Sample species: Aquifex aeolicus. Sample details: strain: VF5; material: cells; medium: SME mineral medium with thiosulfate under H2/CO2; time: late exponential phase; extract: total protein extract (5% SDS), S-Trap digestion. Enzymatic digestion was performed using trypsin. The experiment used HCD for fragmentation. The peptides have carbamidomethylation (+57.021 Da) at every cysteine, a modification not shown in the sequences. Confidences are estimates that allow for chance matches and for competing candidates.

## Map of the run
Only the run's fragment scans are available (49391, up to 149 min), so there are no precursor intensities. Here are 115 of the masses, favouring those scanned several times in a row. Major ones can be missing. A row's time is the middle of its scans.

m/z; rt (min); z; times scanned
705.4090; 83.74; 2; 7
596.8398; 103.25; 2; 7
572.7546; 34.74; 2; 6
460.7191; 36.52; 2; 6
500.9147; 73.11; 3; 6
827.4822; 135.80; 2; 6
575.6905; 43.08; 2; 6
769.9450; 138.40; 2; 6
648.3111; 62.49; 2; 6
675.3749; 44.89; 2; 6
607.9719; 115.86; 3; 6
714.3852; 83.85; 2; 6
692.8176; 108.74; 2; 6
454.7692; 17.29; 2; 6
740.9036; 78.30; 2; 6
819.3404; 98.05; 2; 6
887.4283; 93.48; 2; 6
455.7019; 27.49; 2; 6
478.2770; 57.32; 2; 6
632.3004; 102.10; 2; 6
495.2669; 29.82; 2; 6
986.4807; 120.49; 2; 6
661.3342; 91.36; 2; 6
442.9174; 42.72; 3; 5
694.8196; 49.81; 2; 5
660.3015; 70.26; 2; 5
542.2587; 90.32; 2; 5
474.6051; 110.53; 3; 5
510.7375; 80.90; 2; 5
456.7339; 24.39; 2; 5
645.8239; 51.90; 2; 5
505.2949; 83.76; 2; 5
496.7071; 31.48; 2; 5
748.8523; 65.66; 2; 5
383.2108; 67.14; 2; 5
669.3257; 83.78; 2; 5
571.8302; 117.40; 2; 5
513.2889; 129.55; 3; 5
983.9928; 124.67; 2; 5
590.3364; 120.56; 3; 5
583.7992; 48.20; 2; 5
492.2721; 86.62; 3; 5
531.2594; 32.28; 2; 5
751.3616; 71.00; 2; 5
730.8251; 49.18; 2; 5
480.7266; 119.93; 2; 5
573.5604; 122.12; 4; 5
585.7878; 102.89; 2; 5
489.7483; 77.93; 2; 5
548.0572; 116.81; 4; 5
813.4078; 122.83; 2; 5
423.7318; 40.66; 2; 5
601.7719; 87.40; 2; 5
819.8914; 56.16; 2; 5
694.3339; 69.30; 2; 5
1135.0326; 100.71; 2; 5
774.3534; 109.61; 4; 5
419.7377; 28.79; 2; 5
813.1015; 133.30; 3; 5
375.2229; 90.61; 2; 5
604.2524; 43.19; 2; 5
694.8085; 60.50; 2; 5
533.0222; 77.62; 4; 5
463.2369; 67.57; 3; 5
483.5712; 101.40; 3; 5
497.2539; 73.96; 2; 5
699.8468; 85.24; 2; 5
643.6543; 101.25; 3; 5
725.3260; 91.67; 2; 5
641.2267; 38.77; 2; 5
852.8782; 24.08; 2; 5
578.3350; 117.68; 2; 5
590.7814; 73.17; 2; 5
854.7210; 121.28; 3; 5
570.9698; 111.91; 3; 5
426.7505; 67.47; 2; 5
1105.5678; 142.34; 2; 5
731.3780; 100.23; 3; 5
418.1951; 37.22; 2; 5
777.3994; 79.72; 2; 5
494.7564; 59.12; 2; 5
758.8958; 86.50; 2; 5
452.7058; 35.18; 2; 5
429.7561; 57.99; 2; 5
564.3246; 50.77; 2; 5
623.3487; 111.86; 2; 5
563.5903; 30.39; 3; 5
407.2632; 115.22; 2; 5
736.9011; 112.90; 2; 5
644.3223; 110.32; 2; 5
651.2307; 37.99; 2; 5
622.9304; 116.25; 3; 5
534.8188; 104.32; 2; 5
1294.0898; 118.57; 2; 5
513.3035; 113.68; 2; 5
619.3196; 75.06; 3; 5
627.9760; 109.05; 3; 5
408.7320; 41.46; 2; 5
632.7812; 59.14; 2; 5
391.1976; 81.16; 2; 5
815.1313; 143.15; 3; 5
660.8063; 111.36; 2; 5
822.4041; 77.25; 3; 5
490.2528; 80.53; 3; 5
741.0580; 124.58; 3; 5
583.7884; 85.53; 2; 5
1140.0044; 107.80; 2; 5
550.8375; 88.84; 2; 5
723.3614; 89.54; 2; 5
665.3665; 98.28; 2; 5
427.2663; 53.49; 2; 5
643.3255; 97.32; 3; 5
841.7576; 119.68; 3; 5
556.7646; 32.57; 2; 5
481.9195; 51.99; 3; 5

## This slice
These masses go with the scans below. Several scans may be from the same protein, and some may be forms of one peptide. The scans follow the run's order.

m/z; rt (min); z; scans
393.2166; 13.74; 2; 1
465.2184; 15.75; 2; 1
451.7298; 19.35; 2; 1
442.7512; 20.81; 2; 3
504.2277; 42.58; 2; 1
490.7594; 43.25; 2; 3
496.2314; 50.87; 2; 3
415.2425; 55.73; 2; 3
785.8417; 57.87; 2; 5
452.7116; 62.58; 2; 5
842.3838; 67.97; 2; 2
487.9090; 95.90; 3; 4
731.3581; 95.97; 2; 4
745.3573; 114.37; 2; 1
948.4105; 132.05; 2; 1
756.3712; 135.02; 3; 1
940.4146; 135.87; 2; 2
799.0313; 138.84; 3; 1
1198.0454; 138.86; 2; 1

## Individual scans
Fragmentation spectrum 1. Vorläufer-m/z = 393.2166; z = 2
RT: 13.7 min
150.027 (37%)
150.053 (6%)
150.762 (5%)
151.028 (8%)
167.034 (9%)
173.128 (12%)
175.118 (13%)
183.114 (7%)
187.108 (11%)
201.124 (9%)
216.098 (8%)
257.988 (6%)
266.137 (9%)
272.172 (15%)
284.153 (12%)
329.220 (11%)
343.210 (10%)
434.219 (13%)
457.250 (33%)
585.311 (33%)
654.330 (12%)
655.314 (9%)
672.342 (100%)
Candidates, best first:
1. ISQNAPR: very high
Explained peaks:
y1	175.12
y2	272.17
y3	343.21
y4	457.25
y5	585.31
y6	672.34
b2	201.12
y6-H2O	654.33
y6-NH3	655.31
b2-H2O	183.11
a2	173.13
internal-SQ	216.10

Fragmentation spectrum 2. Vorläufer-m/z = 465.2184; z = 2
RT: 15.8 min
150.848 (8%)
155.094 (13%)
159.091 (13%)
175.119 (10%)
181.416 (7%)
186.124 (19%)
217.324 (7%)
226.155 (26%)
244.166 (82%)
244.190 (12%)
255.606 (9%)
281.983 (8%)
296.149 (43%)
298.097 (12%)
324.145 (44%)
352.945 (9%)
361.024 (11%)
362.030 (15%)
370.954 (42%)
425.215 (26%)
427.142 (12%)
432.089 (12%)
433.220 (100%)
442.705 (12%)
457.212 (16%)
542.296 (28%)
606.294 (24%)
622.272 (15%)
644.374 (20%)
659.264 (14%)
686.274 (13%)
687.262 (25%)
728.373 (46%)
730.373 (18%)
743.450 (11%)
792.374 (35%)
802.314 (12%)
Candidates, best first:
1. HWM(+15.99)TNPK: high
Explained peaks:
y2	244.17
y5	606.29
y6	792.37
b2	324.15
b5	686.27
y2-H2O	226.16
y5-CH4SO	542.30
y6-CH4SO	728.37
b5-CH4SO	622.27
a2	296.15
prec-CH4SO^2	433.22
W immonium	159.09

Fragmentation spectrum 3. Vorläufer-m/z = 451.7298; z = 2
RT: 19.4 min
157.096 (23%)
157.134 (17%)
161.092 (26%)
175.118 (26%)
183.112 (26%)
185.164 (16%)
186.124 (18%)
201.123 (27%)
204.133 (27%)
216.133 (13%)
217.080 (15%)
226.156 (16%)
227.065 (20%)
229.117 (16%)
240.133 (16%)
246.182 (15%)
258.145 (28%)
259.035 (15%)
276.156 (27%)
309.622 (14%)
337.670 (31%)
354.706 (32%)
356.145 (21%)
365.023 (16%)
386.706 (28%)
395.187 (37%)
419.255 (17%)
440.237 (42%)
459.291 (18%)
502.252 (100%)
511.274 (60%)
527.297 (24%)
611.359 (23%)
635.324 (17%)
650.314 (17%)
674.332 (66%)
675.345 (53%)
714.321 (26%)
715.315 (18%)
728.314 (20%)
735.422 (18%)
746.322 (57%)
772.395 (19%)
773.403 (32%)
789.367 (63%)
Candidates, best first:
1. LDYAHQR: high
Explained peaks:
y1	175.12
y3	440.24
y4	511.27
y5	674.33
y5^2	337.67
y6	789.37
y6^2	395.19
b2	229.12
a2	201.12

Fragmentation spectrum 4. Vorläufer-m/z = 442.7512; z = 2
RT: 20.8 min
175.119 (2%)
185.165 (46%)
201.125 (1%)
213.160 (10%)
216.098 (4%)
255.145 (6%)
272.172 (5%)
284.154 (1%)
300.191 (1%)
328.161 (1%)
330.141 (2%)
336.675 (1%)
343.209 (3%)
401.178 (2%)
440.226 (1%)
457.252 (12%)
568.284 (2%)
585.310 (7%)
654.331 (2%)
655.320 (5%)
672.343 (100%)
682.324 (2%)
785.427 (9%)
Against scan 1, this peptide measures about 99.07 Da heavier. Recurring here: scan 1's y1, y2, y3, y4, y5 and y6. Shifted by that mass: that scan's b2 to 300.19 (b3 here).
Candidates, best first:
1. VISQNAPR: very high
Explained peaks:
y1	175.12
y2	272.17
y3	343.21
y4	457.25
y5	585.31
y6	672.34
y6^2	336.68
y7	785.43
b2	213.16
b3	300.19
y2-NH3	255.15
y4-NH3	440.23
y5-NH3	568.28
y6-H2O	654.33
y6-NH3	655.32
y6-NH3^2	328.16
a2	185.17
internal-IS	201.13
internal-SQ	216.10
internal-SQN	330.14
internal-SQNA	401.18

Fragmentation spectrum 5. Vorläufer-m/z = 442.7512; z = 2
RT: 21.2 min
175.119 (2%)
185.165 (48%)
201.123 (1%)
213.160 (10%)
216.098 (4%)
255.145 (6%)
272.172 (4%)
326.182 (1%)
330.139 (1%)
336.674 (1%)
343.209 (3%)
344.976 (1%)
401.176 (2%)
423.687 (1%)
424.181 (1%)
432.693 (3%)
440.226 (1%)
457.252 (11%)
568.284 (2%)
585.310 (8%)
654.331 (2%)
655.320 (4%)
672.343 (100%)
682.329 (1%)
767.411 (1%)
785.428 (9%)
The same precursor as scan 4 and at about the same time. Shared peaks include that scan's y1, y2, y3, y4, y5, y6, y6^2 and y7.
Candidates, best first:
1. VISQNAPR: very high
Explained peaks:
y1	175.12
y2	272.17
y3	343.21
y4	457.25
y5	585.31
y6	672.34
y6^2	336.67
y7	785.43
b2	213.16
y2-NH3	255.15
y3-NH3	326.18
y4-NH3	440.23
y5-NH3	568.28
y6-H2O	654.33
y6-NH3	655.32
y7-H2O	767.41
a2	185.17
internal-IS	201.12
internal-SQ	216.10
internal-SQN	330.14
internal-SQNA	401.18

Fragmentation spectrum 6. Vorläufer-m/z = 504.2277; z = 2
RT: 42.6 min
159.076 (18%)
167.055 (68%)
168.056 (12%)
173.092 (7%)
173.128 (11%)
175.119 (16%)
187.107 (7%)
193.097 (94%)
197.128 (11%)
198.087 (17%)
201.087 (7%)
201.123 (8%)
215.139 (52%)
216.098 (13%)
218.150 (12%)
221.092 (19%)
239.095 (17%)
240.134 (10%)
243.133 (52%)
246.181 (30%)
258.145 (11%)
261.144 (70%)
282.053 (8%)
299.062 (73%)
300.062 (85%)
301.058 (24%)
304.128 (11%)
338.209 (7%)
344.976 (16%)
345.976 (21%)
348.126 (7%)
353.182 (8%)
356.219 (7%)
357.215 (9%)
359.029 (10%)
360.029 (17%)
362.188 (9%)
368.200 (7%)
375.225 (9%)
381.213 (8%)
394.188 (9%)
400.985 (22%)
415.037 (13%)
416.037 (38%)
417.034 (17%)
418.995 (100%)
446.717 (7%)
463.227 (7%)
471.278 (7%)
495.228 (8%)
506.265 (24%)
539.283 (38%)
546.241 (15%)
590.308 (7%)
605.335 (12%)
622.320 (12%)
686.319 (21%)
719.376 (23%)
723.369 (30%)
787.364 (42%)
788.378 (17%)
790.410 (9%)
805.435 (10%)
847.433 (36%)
Candidates, best first:
1. GYTM(+15.99)GTYAK: very high
Explained peaks:
y2	218.15
y3	381.21
y5	539.28
y6	686.32
y7	787.36
y7^2	394.19
b2	221.09
y2-NH3	201.12
y6-CH4SO	622.32
y7-CH4SO	723.37
y7-CH4SO^2	362.19
b3-H2O	304.13
a2	193.10
prec-H2O^2	495.23

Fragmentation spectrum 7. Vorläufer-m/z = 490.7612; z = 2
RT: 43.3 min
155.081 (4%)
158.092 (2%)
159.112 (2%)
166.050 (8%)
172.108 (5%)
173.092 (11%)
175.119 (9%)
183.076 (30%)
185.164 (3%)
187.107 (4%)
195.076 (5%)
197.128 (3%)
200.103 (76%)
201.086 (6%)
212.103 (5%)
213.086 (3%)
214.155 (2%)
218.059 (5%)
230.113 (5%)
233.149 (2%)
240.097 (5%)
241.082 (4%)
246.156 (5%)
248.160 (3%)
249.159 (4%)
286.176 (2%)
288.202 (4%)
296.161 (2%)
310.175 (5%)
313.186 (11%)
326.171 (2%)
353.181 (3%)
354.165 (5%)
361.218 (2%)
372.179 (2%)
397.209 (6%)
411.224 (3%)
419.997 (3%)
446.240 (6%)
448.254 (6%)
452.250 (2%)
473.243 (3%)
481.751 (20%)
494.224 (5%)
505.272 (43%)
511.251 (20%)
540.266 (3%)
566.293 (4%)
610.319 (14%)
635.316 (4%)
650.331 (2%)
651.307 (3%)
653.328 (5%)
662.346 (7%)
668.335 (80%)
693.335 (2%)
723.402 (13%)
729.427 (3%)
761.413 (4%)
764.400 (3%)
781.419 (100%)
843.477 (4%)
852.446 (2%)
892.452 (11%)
Candidates, best first:
1. AQLYGSSVR: very high
Explained peaks:
y1	175.12
y3	361.22
y4	448.25
y5	505.27
y6	668.34
y7	781.42
b2	200.10
b3	313.19
y1-NH3	158.09
y6-H2O	650.33
y6-NH3	651.31
y7-NH3	764.40
y8-NH3	892.45
y8-H2O^2	446.24
b2-NH3	183.08
b3-NH3	296.16
a2	172.11
prec-H2O^2	481.75
internal-SV-CO	159.11
internal-SV	187.11
Probable co-eluting peptide: QELVNSYK (2+), giving y2 310.18, y3 397.21, y4 511.25, y5 610.32, y6 723.40, y7 852.45

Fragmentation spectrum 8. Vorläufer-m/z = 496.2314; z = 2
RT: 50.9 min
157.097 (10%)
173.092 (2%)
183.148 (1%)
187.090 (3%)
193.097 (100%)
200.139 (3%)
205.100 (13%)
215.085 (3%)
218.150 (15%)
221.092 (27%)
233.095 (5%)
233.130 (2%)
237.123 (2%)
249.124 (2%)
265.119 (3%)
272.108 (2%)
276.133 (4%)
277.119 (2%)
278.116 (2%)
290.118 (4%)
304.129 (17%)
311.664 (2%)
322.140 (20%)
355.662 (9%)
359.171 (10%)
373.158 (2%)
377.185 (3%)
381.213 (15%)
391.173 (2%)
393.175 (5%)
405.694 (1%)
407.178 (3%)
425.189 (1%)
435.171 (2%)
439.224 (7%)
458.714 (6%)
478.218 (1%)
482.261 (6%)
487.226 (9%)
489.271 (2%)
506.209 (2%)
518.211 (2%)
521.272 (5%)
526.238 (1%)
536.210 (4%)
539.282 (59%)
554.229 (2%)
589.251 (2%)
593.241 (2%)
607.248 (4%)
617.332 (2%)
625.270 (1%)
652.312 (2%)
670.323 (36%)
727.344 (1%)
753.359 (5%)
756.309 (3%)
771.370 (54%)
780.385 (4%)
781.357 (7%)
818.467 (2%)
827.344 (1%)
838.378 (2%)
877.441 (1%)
Relative to scan 6, the neutral mass is about 15.99 Da lighter. Shared peaks include that scan's b2, y2, y3 and y5. Moved by the same mass: that scan's y6 to 670.32, y7 to 771.37.
Candidates, best first:
1. GYTMGTYAK: very high
Explained peaks:
y2	218.15
y3	381.21
y4	482.26
y5	539.28
y6	670.32
y7	771.37
b2	221.09
b3	322.14
y2-H2O	200.14
y5-H2O	521.27
y6-H2O	652.31
y7-H2O	753.36
y7-H2O^2	377.19
y8-H2O^2	458.71
b3-H2O	304.13
b4-H2O	435.17
b6-H2O	593.24
b8-H2O	827.34
a2	193.10
prec-H2O^2	487.23
internal-TM-CO	205.10
internal-TM-H2O	215.09
internal-TM	233.10
internal-YT-CO	237.12
internal-YT	265.12
internal-TMG-H2O	272.11
internal-TMG	290.12
internal-GTYA	393.18

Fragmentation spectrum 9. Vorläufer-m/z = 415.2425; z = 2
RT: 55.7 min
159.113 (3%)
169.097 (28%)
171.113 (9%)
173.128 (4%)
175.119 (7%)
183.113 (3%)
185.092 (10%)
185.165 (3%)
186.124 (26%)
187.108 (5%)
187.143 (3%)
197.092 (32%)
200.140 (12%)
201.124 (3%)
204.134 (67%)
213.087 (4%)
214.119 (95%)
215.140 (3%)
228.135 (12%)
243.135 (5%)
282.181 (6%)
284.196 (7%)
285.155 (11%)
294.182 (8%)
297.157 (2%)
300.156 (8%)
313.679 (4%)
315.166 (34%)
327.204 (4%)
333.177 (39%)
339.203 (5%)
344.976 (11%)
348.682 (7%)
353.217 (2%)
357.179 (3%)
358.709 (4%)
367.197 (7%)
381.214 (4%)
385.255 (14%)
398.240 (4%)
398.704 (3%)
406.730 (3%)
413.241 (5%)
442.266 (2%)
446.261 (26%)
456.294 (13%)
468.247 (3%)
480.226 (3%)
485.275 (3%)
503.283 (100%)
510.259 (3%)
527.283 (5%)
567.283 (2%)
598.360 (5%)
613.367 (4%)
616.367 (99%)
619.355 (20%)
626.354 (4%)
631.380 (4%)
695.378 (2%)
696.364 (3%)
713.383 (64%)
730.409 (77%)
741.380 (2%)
Candidates, best first:
1. VNLGLEGK: very high
Explained peaks:
y2	204.13
y3	333.18
y4	446.26
y5	503.28
y6	616.37
y7	730.41
b2	214.12
b3	327.20
b6	626.35
y2-NH3	187.11
y3-H2O	315.17
y5-H2O	485.28
y6-H2O	598.36
y7-NH3	713.38
b2-NH3	197.09
b4-NH3	367.20
a2	186.12
prec-NH3^2	406.73
internal-LG	171.11
internal-NL-CO	200.14
internal-LE-CO	215.14
internal-NL	228.14
internal-LE	243.14
internal-LGL	284.20
internal-NLG	285.16
internal-GLE	300.16
internal-GLEG	357.18
internal-NLGL	398.24
internal-LGLE	413.24

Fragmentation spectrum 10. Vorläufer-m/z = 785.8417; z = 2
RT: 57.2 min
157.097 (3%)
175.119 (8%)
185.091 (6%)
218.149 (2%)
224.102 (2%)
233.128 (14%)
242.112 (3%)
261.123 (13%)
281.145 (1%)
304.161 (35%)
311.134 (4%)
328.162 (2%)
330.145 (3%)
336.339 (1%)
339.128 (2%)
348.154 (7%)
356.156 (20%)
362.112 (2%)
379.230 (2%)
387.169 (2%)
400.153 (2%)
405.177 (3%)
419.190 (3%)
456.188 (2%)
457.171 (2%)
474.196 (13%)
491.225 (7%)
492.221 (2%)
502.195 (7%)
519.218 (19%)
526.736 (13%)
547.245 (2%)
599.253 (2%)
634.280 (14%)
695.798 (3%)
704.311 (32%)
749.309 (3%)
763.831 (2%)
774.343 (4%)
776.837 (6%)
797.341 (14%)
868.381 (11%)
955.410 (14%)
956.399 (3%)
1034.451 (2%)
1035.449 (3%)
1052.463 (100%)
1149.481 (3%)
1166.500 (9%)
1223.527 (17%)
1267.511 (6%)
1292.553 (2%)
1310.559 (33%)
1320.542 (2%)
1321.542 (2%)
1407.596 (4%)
Candidates, best first:
1. YPSGNPSAYSQDER: very high
Explained peaks:
y1	175.12
y2	304.16
y3	419.19
y4	547.25
y5	634.28
y6	797.34
y7	868.38
y8	955.41
y9	1052.46
y9^2	526.74
y10	1166.50
y11	1223.53
y12	1310.56
y13	1407.60
y13^2	704.31
b2	261.12
b3	348.15
b4	405.18
b5	519.22
b8	774.34
b12	1267.51
y9-H2O	1034.45
y9-NH3	1035.45
y10-NH3	1149.48
y12-H2O	1292.55
y13-NH3^2	695.80
b3-H2O	330.15
b4-H2O	387.17
b5-NH3	502.20
b6-NH3	599.25
a2	233.13
a5	491.23
prec-H2O^2	776.84
internal-PS-CO	157.10
internal-PS	185.09
internal-PSG-H2O	224.10
internal-PSG	242.11
internal-PSGN	356.16

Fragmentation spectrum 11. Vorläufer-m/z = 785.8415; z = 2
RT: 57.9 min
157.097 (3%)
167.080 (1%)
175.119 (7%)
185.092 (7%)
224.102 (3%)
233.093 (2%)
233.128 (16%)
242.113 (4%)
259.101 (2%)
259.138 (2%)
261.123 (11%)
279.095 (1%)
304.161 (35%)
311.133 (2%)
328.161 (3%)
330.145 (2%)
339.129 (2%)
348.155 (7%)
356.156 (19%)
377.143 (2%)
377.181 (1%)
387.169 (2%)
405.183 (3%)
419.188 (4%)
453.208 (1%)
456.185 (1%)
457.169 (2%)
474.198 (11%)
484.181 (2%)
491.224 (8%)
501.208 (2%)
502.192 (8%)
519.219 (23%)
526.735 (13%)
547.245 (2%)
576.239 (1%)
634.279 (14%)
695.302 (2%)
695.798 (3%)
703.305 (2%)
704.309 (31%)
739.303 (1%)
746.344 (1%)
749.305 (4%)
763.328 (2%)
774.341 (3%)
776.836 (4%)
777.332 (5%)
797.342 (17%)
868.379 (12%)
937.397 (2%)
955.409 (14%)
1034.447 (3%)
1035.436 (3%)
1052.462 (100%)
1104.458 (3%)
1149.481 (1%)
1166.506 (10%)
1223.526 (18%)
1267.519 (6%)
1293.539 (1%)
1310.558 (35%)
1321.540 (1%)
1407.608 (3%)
The same precursor as scan 10. Shared peaks include that scan's y8, y9, y9^2, y10, y11, y12, y13 and y13^2.
Candidates, best first:
1. YPSGNPSAYSQDER: very high
Explained peaks:
y1	175.12
y2	304.16
y3	419.19
y4	547.25
y5	634.28
y6	797.34
y7	868.38
y8	955.41
y9	1052.46
y9^2	526.74
y10	1166.51
y11	1223.53
y12	1310.56
y13	1407.61
y13^2	704.31
b2	261.12
b3	348.16
b5	519.22
b7	703.31
b8	774.34
b9	937.40
b12	1267.52
y9-H2O	1034.45
y9-NH3	1035.44
y10-NH3	1149.48
y12-NH3	1293.54
y13-H2O^2	695.30
y13-NH3^2	695.80
b3-H2O	330.15
b4-H2O	387.17
b5-H2O	501.21
b5-NH3	502.19
a2	233.13
a5	491.22
a8	746.34
prec-H2O^2	776.84
prec-NH3^2	777.33
internal-PS-CO	157.10
internal-PS-H2O	167.08
internal-PS	185.09
internal-PSG-H2O	224.10
internal-PSG	242.11
internal-SGN	259.10
internal-PSGN	356.16
internal-PSGNP	453.21

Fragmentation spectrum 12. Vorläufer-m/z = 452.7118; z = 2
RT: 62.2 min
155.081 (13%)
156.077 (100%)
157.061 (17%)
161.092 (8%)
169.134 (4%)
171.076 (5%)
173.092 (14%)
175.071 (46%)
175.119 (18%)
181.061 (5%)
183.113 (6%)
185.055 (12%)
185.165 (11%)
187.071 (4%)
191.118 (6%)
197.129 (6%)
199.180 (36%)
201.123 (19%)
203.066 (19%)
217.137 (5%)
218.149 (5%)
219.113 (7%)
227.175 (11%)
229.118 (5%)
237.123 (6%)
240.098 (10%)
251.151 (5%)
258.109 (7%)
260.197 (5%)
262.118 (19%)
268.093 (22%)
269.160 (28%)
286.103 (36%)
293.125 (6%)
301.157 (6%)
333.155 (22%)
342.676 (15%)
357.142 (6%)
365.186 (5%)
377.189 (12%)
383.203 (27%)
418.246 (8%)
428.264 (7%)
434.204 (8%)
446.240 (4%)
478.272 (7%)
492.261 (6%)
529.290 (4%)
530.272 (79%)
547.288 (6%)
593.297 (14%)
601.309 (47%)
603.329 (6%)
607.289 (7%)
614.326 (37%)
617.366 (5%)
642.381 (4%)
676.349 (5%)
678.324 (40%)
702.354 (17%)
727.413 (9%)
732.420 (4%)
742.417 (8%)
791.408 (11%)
Candidates, best first:
1. DSTAFNIH: very high
Explained peaks:
y1	156.08
y2	269.16
y3	383.20
y4	530.27
y5	601.31
y5^2	301.16
y6	702.35
b2	203.07
y2-H2O	251.15
y6-H2O^2	342.68
b2-H2O	185.06
b3-H2O	286.10
b4-H2O	357.14
a2	175.07
internal-TA-H2O	155.08
internal-TA	173.09
internal-AF-CO	191.12
internal-AF	219.11
internal-FN	262.12
internal-AFN	333.16
internal-TAFN	434.20
internal-AFNI	446.24

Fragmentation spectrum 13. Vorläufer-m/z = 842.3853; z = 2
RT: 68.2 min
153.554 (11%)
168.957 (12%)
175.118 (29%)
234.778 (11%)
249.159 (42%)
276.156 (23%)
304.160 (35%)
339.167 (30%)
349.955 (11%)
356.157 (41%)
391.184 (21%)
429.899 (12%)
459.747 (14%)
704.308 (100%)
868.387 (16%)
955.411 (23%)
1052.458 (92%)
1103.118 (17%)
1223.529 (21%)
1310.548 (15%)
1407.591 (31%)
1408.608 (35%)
Relative to scan 10, the neutral mass is about 113.09 Da heavier. Recurring here: that scan's y2, y7, y8, y9, y11, y12, y13 and y13^2.
Candidates, best first:
1. IYPSGNPSAYSQDER: very high
Explained peaks:
y1	175.12
y2	304.16
y7	868.39
y8	955.41
y9	1052.46
y11	1223.53
y12	1310.55
y13	1407.59
y13^2	704.31
a2	249.16
internal-PSGN	356.16

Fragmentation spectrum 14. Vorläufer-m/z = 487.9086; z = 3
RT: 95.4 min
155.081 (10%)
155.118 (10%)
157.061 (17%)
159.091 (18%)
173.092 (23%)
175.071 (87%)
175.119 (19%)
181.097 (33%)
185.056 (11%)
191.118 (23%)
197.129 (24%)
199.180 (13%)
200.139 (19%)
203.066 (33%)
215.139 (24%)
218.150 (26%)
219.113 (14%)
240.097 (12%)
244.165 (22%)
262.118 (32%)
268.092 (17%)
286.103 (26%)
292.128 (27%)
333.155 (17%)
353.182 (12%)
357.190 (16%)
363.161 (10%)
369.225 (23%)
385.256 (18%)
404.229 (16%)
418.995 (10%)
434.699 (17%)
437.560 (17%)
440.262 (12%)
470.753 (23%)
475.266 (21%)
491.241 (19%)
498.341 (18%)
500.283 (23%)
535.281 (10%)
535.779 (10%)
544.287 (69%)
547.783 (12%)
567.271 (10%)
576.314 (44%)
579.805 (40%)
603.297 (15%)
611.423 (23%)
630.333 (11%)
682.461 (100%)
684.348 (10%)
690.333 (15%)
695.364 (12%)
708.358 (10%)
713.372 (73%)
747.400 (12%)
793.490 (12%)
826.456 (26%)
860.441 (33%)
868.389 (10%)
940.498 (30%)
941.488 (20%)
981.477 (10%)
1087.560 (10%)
Relative to scan 12, this peptide measures about 557.29 Da heavier. Shared peaks include that scan's b2. Shifted by that mass, divided by the ion's charge: that scan's y1 to 713.37 (y6 here), y2 to 826.46 (y7 here), y3 to 940.50 (y8 here), y4 to 1087.56 (y9 here), y5^2 to 579.81 (y10^2 here).
Candidates, best first:
1. DSTAFNIHTAWAK: very high
Explained peaks:
y2	218.15
y3	404.23
y4	475.27
y5	576.31
y6	713.37
y6^2	357.19
y7	826.46
y8	940.50
y8^2	470.75
y9	1087.56
y9^2	544.29
y10^2	579.81
y11^2	630.33
b2	203.07
y2-H2O	200.14
y6-H2O	695.36
y9-H2O^2	535.28
y9-NH3^2	535.78
b2-H2O	185.06
b3-H2O	286.10
b8-H2O	868.39
b8-H2O^2	434.70
a2	175.07
internal-TA-H2O	155.08
internal-TA	173.09
internal-AF-CO	191.12
internal-AF	219.11
internal-FN	262.12
internal-AFN	333.16
W immonium	159.09

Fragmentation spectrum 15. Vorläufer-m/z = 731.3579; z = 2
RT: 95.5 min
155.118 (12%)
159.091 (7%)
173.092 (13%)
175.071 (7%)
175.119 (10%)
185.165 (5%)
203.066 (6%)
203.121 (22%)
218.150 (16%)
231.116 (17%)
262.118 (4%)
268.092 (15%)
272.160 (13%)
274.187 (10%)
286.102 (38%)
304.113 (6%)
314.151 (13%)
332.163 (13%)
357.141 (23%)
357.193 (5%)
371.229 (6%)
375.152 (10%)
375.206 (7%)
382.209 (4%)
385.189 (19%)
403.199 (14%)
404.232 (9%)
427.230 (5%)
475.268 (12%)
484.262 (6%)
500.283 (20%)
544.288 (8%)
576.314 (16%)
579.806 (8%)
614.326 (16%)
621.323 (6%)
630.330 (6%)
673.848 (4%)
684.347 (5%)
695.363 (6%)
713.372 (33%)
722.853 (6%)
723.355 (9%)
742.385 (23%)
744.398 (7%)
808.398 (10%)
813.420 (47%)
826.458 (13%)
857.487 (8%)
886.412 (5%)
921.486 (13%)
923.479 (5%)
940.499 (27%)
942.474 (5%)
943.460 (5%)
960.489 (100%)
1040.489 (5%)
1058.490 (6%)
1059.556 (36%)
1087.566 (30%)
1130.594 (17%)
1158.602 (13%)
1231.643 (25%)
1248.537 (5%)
The same neutral mass as scan 14, at another charge and at about the same time. Recurring here: scan 14's y6, y6^2, y7, y8, y9, y9^2, y10^2 and y11^2.
Candidates, best first:
1. DSTAFNIHTAWAK: very high
Explained peaks:
y2	218.15
y3	404.23
y4	475.27
y5	576.31
y6	713.37
y6^2	357.19
y7	826.46
y8	940.50
y9	1087.57
y9^2	544.29
y10	1158.60
y10^2	579.81
y11^2	630.33
y12^2	673.85
b2	203.07
b3	304.11
b4	375.15
b8	886.41
b10	1058.49
y6-H2O	695.36
y8-NH3	923.48
y11-H2O^2	621.32
b3-H2O	286.10
b4-H2O	357.14
b10-H2O	1040.49
a2	175.07
prec-NH3^2	722.85
internal-FNI	375.21
W immonium	159.09
prec-NH3^2+i	723.36
Probable co-eluting peptide: VMTAVFAQNPEVR (2+), giving y1 175.12, b2 231.12, y2 274.19, b3 332.16, b4 403.20, y4 500.28, y5 614.33, y6 742.39, y7 813.42, y8 960.49, y9 1059.56, y10 1130.59, y11 1231.64

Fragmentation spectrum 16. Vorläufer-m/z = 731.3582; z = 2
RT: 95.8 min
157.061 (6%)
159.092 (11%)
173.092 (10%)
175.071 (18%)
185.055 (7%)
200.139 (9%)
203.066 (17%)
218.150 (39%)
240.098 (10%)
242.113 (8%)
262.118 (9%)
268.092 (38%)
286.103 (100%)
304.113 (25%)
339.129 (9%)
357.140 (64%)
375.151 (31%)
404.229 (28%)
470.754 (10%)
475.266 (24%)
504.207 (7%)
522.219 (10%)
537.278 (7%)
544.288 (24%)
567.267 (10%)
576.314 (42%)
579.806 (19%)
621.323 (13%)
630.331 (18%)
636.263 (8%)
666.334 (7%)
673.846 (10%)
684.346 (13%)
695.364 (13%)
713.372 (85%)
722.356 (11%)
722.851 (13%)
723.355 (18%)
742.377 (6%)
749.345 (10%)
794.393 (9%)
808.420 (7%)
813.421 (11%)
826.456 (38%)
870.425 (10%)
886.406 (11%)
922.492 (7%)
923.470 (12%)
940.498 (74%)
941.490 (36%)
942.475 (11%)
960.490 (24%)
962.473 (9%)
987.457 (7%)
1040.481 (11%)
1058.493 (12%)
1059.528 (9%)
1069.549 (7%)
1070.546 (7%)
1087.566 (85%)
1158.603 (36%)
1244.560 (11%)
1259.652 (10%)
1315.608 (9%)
The same precursor as scan 15 and at about the same time. Shared peaks include that scan's y7, y8, y9, y9^2, y10, y10^2, y11^2 and y12^2.
Candidates, best first:
1. DSTAFNIHTAWAK: very high
Explained peaks:
y2	218.15
y3	404.23
y4	475.27
y5	576.31
y6	713.37
y7	826.46
y8	940.50
y8^2	470.75
y9	1087.57
y9^2	544.29
y10	1158.60
y10^2	579.81
y11	1259.65
y11^2	630.33
y12^2	673.85
b2	203.07
b3	304.11
b4	375.15
b5	522.22
b6	636.26
b7	749.35
b8	886.41
b9	987.46
b10	1058.49
b11	1244.56
b12	1315.61
y2-H2O	200.14
y6-H2O	695.36
y8-H2O	922.49
y8-NH3	923.47
y9-H2O	1069.55
y9-NH3	1070.55
y11-H2O^2	621.32
b2-H2O	185.06
b3-H2O	286.10
b4-H2O	357.14
b5-H2O	504.21
b10-H2O	1040.48
a2	175.07
prec-H2O^2	722.36
prec-NH3^2	722.85
internal-TA	173.09
internal-FN	262.12
W immonium	159.09
prec-NH3^2+i	723.36
Probable co-eluting peptide: VMTAVFAQNPEVR (2+), giving y7 813.42, y8 960.49, b9 962.47, b10 1059.53

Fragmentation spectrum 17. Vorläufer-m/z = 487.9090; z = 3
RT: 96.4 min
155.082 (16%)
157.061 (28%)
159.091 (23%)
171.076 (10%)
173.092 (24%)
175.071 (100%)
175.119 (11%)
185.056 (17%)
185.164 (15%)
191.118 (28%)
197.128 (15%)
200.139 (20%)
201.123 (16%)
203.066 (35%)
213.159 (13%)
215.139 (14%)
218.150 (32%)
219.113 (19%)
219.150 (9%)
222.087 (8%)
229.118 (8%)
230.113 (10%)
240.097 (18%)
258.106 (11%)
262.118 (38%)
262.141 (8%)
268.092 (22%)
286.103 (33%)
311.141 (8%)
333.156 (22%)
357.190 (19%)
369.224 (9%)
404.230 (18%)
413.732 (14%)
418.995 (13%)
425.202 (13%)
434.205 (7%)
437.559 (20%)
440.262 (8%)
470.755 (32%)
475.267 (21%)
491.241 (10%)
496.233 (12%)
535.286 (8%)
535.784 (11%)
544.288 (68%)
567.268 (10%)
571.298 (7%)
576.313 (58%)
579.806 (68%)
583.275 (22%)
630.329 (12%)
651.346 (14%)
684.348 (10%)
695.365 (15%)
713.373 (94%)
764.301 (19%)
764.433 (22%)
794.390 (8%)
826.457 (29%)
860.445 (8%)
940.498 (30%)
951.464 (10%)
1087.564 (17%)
Same precursor as scan 14. Shared peaks include scan 14's y6^2, y7, y8, y8^2, y9, y9^2, y10^2 and y11^2.
Candidates, best first:
1. DSTAFNIHTAWAK: very high
Explained peaks:
y2	218.15
y3	404.23
y4	475.27
y5	576.31
y6	713.37
y6^2	357.19
y7	826.46
y7^2	413.73
y8	940.50
y8^2	470.76
y9	1087.56
y9^2	544.29
y10^2	579.81
y11^2	630.33
b2	203.07
y2-H2O	200.14
y2-NH3	201.12
y6-H2O	695.37
y9-H2O^2	535.29
y10-NH3^2	571.30
b2-H2O	185.06
b3-H2O	286.10
a2	175.07
internal-TA-H2O	155.08
internal-TA	173.09
internal-AF-CO	191.12
internal-AF	219.11
internal-FN	262.12
internal-AFN	333.16
internal-TAFN	434.21
internal-HTAW	496.23
W immonium	159.09

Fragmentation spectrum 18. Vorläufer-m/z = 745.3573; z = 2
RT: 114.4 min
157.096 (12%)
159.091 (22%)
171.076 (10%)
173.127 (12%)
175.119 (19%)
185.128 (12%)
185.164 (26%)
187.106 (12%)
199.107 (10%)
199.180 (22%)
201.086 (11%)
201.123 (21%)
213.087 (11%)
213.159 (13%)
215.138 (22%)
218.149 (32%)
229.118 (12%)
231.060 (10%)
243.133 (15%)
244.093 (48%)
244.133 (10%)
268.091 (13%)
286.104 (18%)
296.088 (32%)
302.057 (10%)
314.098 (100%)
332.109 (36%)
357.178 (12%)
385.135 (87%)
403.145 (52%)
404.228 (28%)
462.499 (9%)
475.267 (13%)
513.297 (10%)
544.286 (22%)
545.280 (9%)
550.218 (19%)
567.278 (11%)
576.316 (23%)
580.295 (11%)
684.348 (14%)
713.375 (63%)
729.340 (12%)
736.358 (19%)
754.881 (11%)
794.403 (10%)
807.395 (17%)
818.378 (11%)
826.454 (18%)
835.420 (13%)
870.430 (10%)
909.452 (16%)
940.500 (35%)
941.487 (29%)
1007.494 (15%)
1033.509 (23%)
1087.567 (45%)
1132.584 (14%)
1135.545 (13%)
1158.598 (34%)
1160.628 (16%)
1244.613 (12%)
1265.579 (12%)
Against scan 17, this peptide measures about 27.99 Da heavier. Shared peaks include that scan's y3, y4, y5, y6, y7, y8, y9 and y9^2. Moved by the same mass: scan 17's b2 to 231.06.
Candidates, best first:
1. (+27.99)-DSTAFNIHTAWAK: high
Explained peaks:
y2	218.15
y3	404.23
y4	475.27
y5	576.32
y6	713.38
y7	826.45
y8	940.50
y9	1087.57
y9^2	544.29
y10	1158.60
b2	231.06
b3	332.11
b4	403.15
b5	550.22
y2-NH3	201.12
b3-H2O	314.10
b4-H2O	385.14
prec-H2O^2	736.36
W immonium	159.09

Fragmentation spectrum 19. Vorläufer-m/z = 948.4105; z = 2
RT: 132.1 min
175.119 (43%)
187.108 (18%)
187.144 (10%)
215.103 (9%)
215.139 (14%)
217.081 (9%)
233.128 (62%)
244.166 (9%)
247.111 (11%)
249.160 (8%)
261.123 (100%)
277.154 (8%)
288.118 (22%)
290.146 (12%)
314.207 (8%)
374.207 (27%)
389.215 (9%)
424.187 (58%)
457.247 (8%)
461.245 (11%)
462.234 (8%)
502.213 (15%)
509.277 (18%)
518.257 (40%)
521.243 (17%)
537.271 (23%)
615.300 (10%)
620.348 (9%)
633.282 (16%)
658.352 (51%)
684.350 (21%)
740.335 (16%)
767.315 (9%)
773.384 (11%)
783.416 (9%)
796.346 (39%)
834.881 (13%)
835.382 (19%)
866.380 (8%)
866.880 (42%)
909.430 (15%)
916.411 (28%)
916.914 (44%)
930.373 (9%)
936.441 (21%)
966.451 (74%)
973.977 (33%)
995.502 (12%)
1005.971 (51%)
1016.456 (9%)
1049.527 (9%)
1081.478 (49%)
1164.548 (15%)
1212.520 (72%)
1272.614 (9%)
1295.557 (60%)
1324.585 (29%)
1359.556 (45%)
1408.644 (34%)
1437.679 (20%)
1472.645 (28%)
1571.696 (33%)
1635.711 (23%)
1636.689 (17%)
Candidates, best first:
1. YPYLM(+15.99)MDGIYDEVDR: high
Explained peaks:
y1	175.12
y2	290.15
y3	389.22
y4	518.26
y5	633.28
y6	796.35
y7	909.43
y8	966.45
y9	1081.48
y10	1212.52
y11	1359.56
y12	1472.65
y13	1635.71
y14^2	866.88
b2	261.12
b3	424.19
b4	537.27
b7	930.37
y11-CH4SO	1295.56
y12-CH4SO	1408.64
y13-CH4SO	1571.70
y14-CH4SO^2	834.88
b7-CH4SO	866.38
a2	233.13
a4	509.28
prec-CH4SO^2	916.41
internal-VD-CO	187.11
internal-VD	215.10
internal-YL-CO	249.16
internal-YL	277.15
internal-PYL	374.21
internal-PYLM(+15.99)	521.24
internal-PYLM(+15.99)MD	767.32
y14-CH4SO^2+i	835.38
prec-CH4SO^2+i	916.91

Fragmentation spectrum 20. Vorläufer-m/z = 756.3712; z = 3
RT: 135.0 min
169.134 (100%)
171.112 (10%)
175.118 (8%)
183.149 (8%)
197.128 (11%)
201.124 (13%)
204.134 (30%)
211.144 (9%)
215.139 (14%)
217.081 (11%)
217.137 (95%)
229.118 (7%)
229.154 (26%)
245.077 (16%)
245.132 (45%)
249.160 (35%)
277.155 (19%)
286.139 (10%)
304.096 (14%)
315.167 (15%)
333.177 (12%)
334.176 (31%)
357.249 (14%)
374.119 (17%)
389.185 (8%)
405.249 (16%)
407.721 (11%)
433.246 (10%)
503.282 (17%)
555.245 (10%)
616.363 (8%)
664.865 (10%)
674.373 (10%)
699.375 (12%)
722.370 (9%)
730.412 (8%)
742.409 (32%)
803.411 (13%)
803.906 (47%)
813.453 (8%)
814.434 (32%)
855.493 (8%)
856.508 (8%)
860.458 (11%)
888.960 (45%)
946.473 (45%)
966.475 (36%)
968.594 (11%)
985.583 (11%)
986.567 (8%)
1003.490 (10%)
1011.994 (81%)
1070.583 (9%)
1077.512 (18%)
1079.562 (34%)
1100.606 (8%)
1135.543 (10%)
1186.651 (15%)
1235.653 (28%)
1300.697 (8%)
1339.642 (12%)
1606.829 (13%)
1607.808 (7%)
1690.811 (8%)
Relative to scan 9, the neutral mass is about 1437.62 Da heavier. Shared peaks include scan 9's y2, y3, y5, y6 and y7.
Candidates, best first:
1. LMMDGIYDEVDRVNLGLEGK: very high
Explained peaks:
y2	204.13
y3	333.18
y5	503.28
y6	616.36
y7	730.41
y9	985.58
y10	1100.61
y12^2	664.87
y13^2	722.37
y14^2	803.91
y16^2	888.96
y17^2	946.47
y18^2	1011.99
y19^2	1077.51
b2	245.13
y3-H2O	315.17
a2	217.14
internal-GI	171.11
internal-EV-CO	201.12
internal-DE-CO	217.08
internal-EV	229.12
internal-DE	245.08
internal-IY-CO	249.16
internal-IY	277.16
internal-DGI	286.14
internal-MDG	304.10
internal-GIY	334.18

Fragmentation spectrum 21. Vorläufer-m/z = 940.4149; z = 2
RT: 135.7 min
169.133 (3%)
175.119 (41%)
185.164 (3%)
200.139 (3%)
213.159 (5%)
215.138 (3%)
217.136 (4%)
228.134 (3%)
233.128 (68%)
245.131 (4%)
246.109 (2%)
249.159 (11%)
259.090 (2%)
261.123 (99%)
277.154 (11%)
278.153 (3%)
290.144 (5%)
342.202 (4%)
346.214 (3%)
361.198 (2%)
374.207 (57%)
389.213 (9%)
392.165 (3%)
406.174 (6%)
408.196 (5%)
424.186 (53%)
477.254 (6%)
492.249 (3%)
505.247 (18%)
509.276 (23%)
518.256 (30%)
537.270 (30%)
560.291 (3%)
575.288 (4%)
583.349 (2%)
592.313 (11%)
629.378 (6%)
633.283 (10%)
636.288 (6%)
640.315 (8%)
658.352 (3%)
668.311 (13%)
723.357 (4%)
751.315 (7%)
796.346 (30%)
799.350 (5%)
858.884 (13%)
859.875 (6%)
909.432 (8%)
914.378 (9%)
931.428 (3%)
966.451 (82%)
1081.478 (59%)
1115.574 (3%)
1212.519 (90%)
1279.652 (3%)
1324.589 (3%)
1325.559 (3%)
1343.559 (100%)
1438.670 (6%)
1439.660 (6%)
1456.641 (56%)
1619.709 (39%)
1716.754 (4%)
Against scan 19, the neutral mass is about 15.99 Da lighter. Shared peaks include that scan's y3, y4, y5, y6, y7, y8, y9 and y10. Shifted by that mass, divided by the ion's charge: that scan's b7 to 914.38, y11 to 1343.56, y12 to 1456.64, y13 to 1619.71, y14^2 to 858.88.
Candidates, best first:
1. YPYLMMDGIYDEVDR: very high
Explained peaks:
y1	175.12
y2	290.14
y3	389.21
y4	518.26
y5	633.28
y6	796.35
y7	909.43
y8	966.45
y9	1081.48
y10	1212.52
y11	1343.56
y12	1456.64
y13	1619.71
y14	1716.75
y14^2	858.88
b2	261.12
b3	424.19
b4	537.27
b5	668.31
b6	799.35
b7	914.38
y11-H2O	1325.56
b3-H2O	406.17
a2	233.13
a4	509.28
a5	640.32
internal-LM-CO	217.14
internal-LM	245.13
internal-YL-CO	249.16
internal-YL	277.15
internal-PYL	374.21
internal-YLM	408.20
internal-PYLM	505.25
internal-PYLMM	636.29
internal-PYLMMD	751.32

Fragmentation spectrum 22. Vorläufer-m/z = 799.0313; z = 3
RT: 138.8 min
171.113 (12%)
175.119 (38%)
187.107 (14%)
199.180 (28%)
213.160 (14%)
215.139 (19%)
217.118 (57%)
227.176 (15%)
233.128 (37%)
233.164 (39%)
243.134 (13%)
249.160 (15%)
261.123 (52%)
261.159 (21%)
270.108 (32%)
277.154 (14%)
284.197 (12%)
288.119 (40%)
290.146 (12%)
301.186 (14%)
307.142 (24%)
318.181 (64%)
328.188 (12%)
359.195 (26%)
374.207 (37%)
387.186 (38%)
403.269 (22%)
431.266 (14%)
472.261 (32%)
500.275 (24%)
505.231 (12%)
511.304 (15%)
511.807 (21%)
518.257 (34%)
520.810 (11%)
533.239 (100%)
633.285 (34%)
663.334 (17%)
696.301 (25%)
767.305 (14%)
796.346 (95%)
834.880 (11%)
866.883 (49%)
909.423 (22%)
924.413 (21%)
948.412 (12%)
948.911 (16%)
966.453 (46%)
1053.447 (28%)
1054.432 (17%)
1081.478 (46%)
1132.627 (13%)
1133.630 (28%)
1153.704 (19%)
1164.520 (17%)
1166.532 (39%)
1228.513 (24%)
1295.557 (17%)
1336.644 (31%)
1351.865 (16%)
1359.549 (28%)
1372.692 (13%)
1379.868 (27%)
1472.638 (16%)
Compared with scan 19, this peptide measures about 499.27 Da heavier. Shared peaks include scan 19's y5, y6, y7, y8, y9, y11, y12 and y14^2.
Candidates, best first:
1. ATDVLYPYLMM(+15.99)DGIYDEVDR: high
Explained peaks:
y1	175.12
y2	290.15
y4	518.26
y5	633.29
y6	796.35
y7	909.42
y8	966.45
y9	1081.48
y10	1228.51
y11	1359.55
y12	1472.64
y14^2	866.88
y15^2	948.41
b3	288.12
b4	387.19
b5	500.28
b6	663.33
y10-CH4SO	1164.52
y11-CH4SO	1295.56
y14-CH4SO^2	834.88
b3-H2O	270.11
a4	359.20
internal-DVL	328.19
internal-LYP	374.21
internal-PYLMM(+15.99)D	767.31
y15^2+i	948.91
Probable co-eluting peptide: IFGLLEDLYPECK (2+), giving b2 261.16, y2 307.14, b3 318.18, b4 431.27, y4 533.24, y5 696.30, y7 924.41, y9 1166.53, y11 1336.64

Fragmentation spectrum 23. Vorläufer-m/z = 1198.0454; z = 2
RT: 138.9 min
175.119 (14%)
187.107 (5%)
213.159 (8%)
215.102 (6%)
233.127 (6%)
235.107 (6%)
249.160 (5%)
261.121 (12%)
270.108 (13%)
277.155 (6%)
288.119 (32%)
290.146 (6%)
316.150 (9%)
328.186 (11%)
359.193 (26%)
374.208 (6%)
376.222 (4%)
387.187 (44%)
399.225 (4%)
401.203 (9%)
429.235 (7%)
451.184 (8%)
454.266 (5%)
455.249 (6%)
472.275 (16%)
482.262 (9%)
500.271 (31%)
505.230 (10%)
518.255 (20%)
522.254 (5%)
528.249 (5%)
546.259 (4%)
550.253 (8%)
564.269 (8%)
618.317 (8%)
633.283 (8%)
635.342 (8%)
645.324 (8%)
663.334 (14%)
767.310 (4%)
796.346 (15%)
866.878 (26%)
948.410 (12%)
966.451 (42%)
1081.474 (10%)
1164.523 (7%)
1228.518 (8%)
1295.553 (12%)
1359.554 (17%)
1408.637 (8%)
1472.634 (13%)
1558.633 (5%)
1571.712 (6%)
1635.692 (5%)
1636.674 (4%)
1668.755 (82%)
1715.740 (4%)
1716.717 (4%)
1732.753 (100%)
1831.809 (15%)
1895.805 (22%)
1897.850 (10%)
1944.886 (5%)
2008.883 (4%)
The same neutral mass as scan 22, in a different charge state and at about the same time. Shared peaks include scan 22's y6, y8, y9, y10, y11, y12, y14^2 and y15^2.
Candidates, best first:
1. ATDVLYPYLMM(+15.99)DGIYDEVDR: high
Explained peaks:
y1	175.12
y2	290.15
y4	518.26
y5	633.28
y6	796.35
y8	966.45
y9	1081.47
y10	1228.52
y11	1359.55
y12	1472.63
y13	1635.69
y14	1732.75
y14^2	866.88
y15	1895.81
y15^2	948.41
y16	2008.88
b3	288.12
b4	387.19
b5	500.27
b6	663.33
y11-CH4SO	1295.55
y12-CH4SO	1408.64
y13-CH4SO	1571.71
y14-CH4SO	1668.76
y14-NH3	1715.74
y15-CH4SO	1831.81
b3-H2O	270.11
b5-H2O	482.26
b6-H2O	645.32
a4	359.19
a5	472.28
a6	635.34
internal-DV-CO	187.11
internal-VL	213.16
internal-DV	215.10
internal-YP-CO	233.13
internal-LY-CO	249.16
internal-YP	261.12
internal-LY	277.16
internal-TDV	316.15
internal-DVL	328.19
internal-LYP	374.21
internal-VLY	376.22
internal-TDVL	429.24
internal-PYLMM(+15.99)D	767.31

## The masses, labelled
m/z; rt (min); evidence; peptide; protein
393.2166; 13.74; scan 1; ISQNAPR; oprC
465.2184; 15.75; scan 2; HWM(+15.99)TNPK; oprC
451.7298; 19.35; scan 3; LDYAHQR; oprC
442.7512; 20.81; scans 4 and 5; VISQNAPR; oprC
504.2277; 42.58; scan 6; GYTM(+15.99)GTYAK; oprC
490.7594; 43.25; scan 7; AQLYGSSVR; oprC
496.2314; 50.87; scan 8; GYTMGTYAK; oprC
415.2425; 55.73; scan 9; VNLGLEGK; oprC
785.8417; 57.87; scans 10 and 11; YPSGNPSAYSQDER; oprC
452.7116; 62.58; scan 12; DSTAFNIH; oprC
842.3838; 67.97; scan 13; IYPSGNPSAYSQDER; oprC
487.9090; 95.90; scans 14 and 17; DSTAFNIHTAWAK; oprC
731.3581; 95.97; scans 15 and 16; DSTAFNIHTAWAK; oprC
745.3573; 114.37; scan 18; (+27.99)-DSTAFNIHTAWAK; oprC
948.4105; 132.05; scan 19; YPYLM(+15.99)MDGIYDEVDR; oprC
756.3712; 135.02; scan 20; LMMDGIYDEVDRVNLGLEGK; oprC
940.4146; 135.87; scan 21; YPYLMMDGIYDEVDR; oprC
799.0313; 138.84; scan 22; ATDVLYPYLMM(+15.99)DGIYDEVDR; oprC
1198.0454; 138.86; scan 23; ATDVLYPYLMM(+15.99)DGIYDEVDR; oprC

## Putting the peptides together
- Scans 1, 2, 3, 4, 5, 6, 7, 8, 9, 10, 11, 12, 13, 14, 15, 16, 17, 18, 19, 20, 21, 22 and 23: 14 peptides of Outer membrane protein c (oprC, O66812). These scans cover residues 193-220, 233-267, 271-286 and 288-304 of its 680 residues.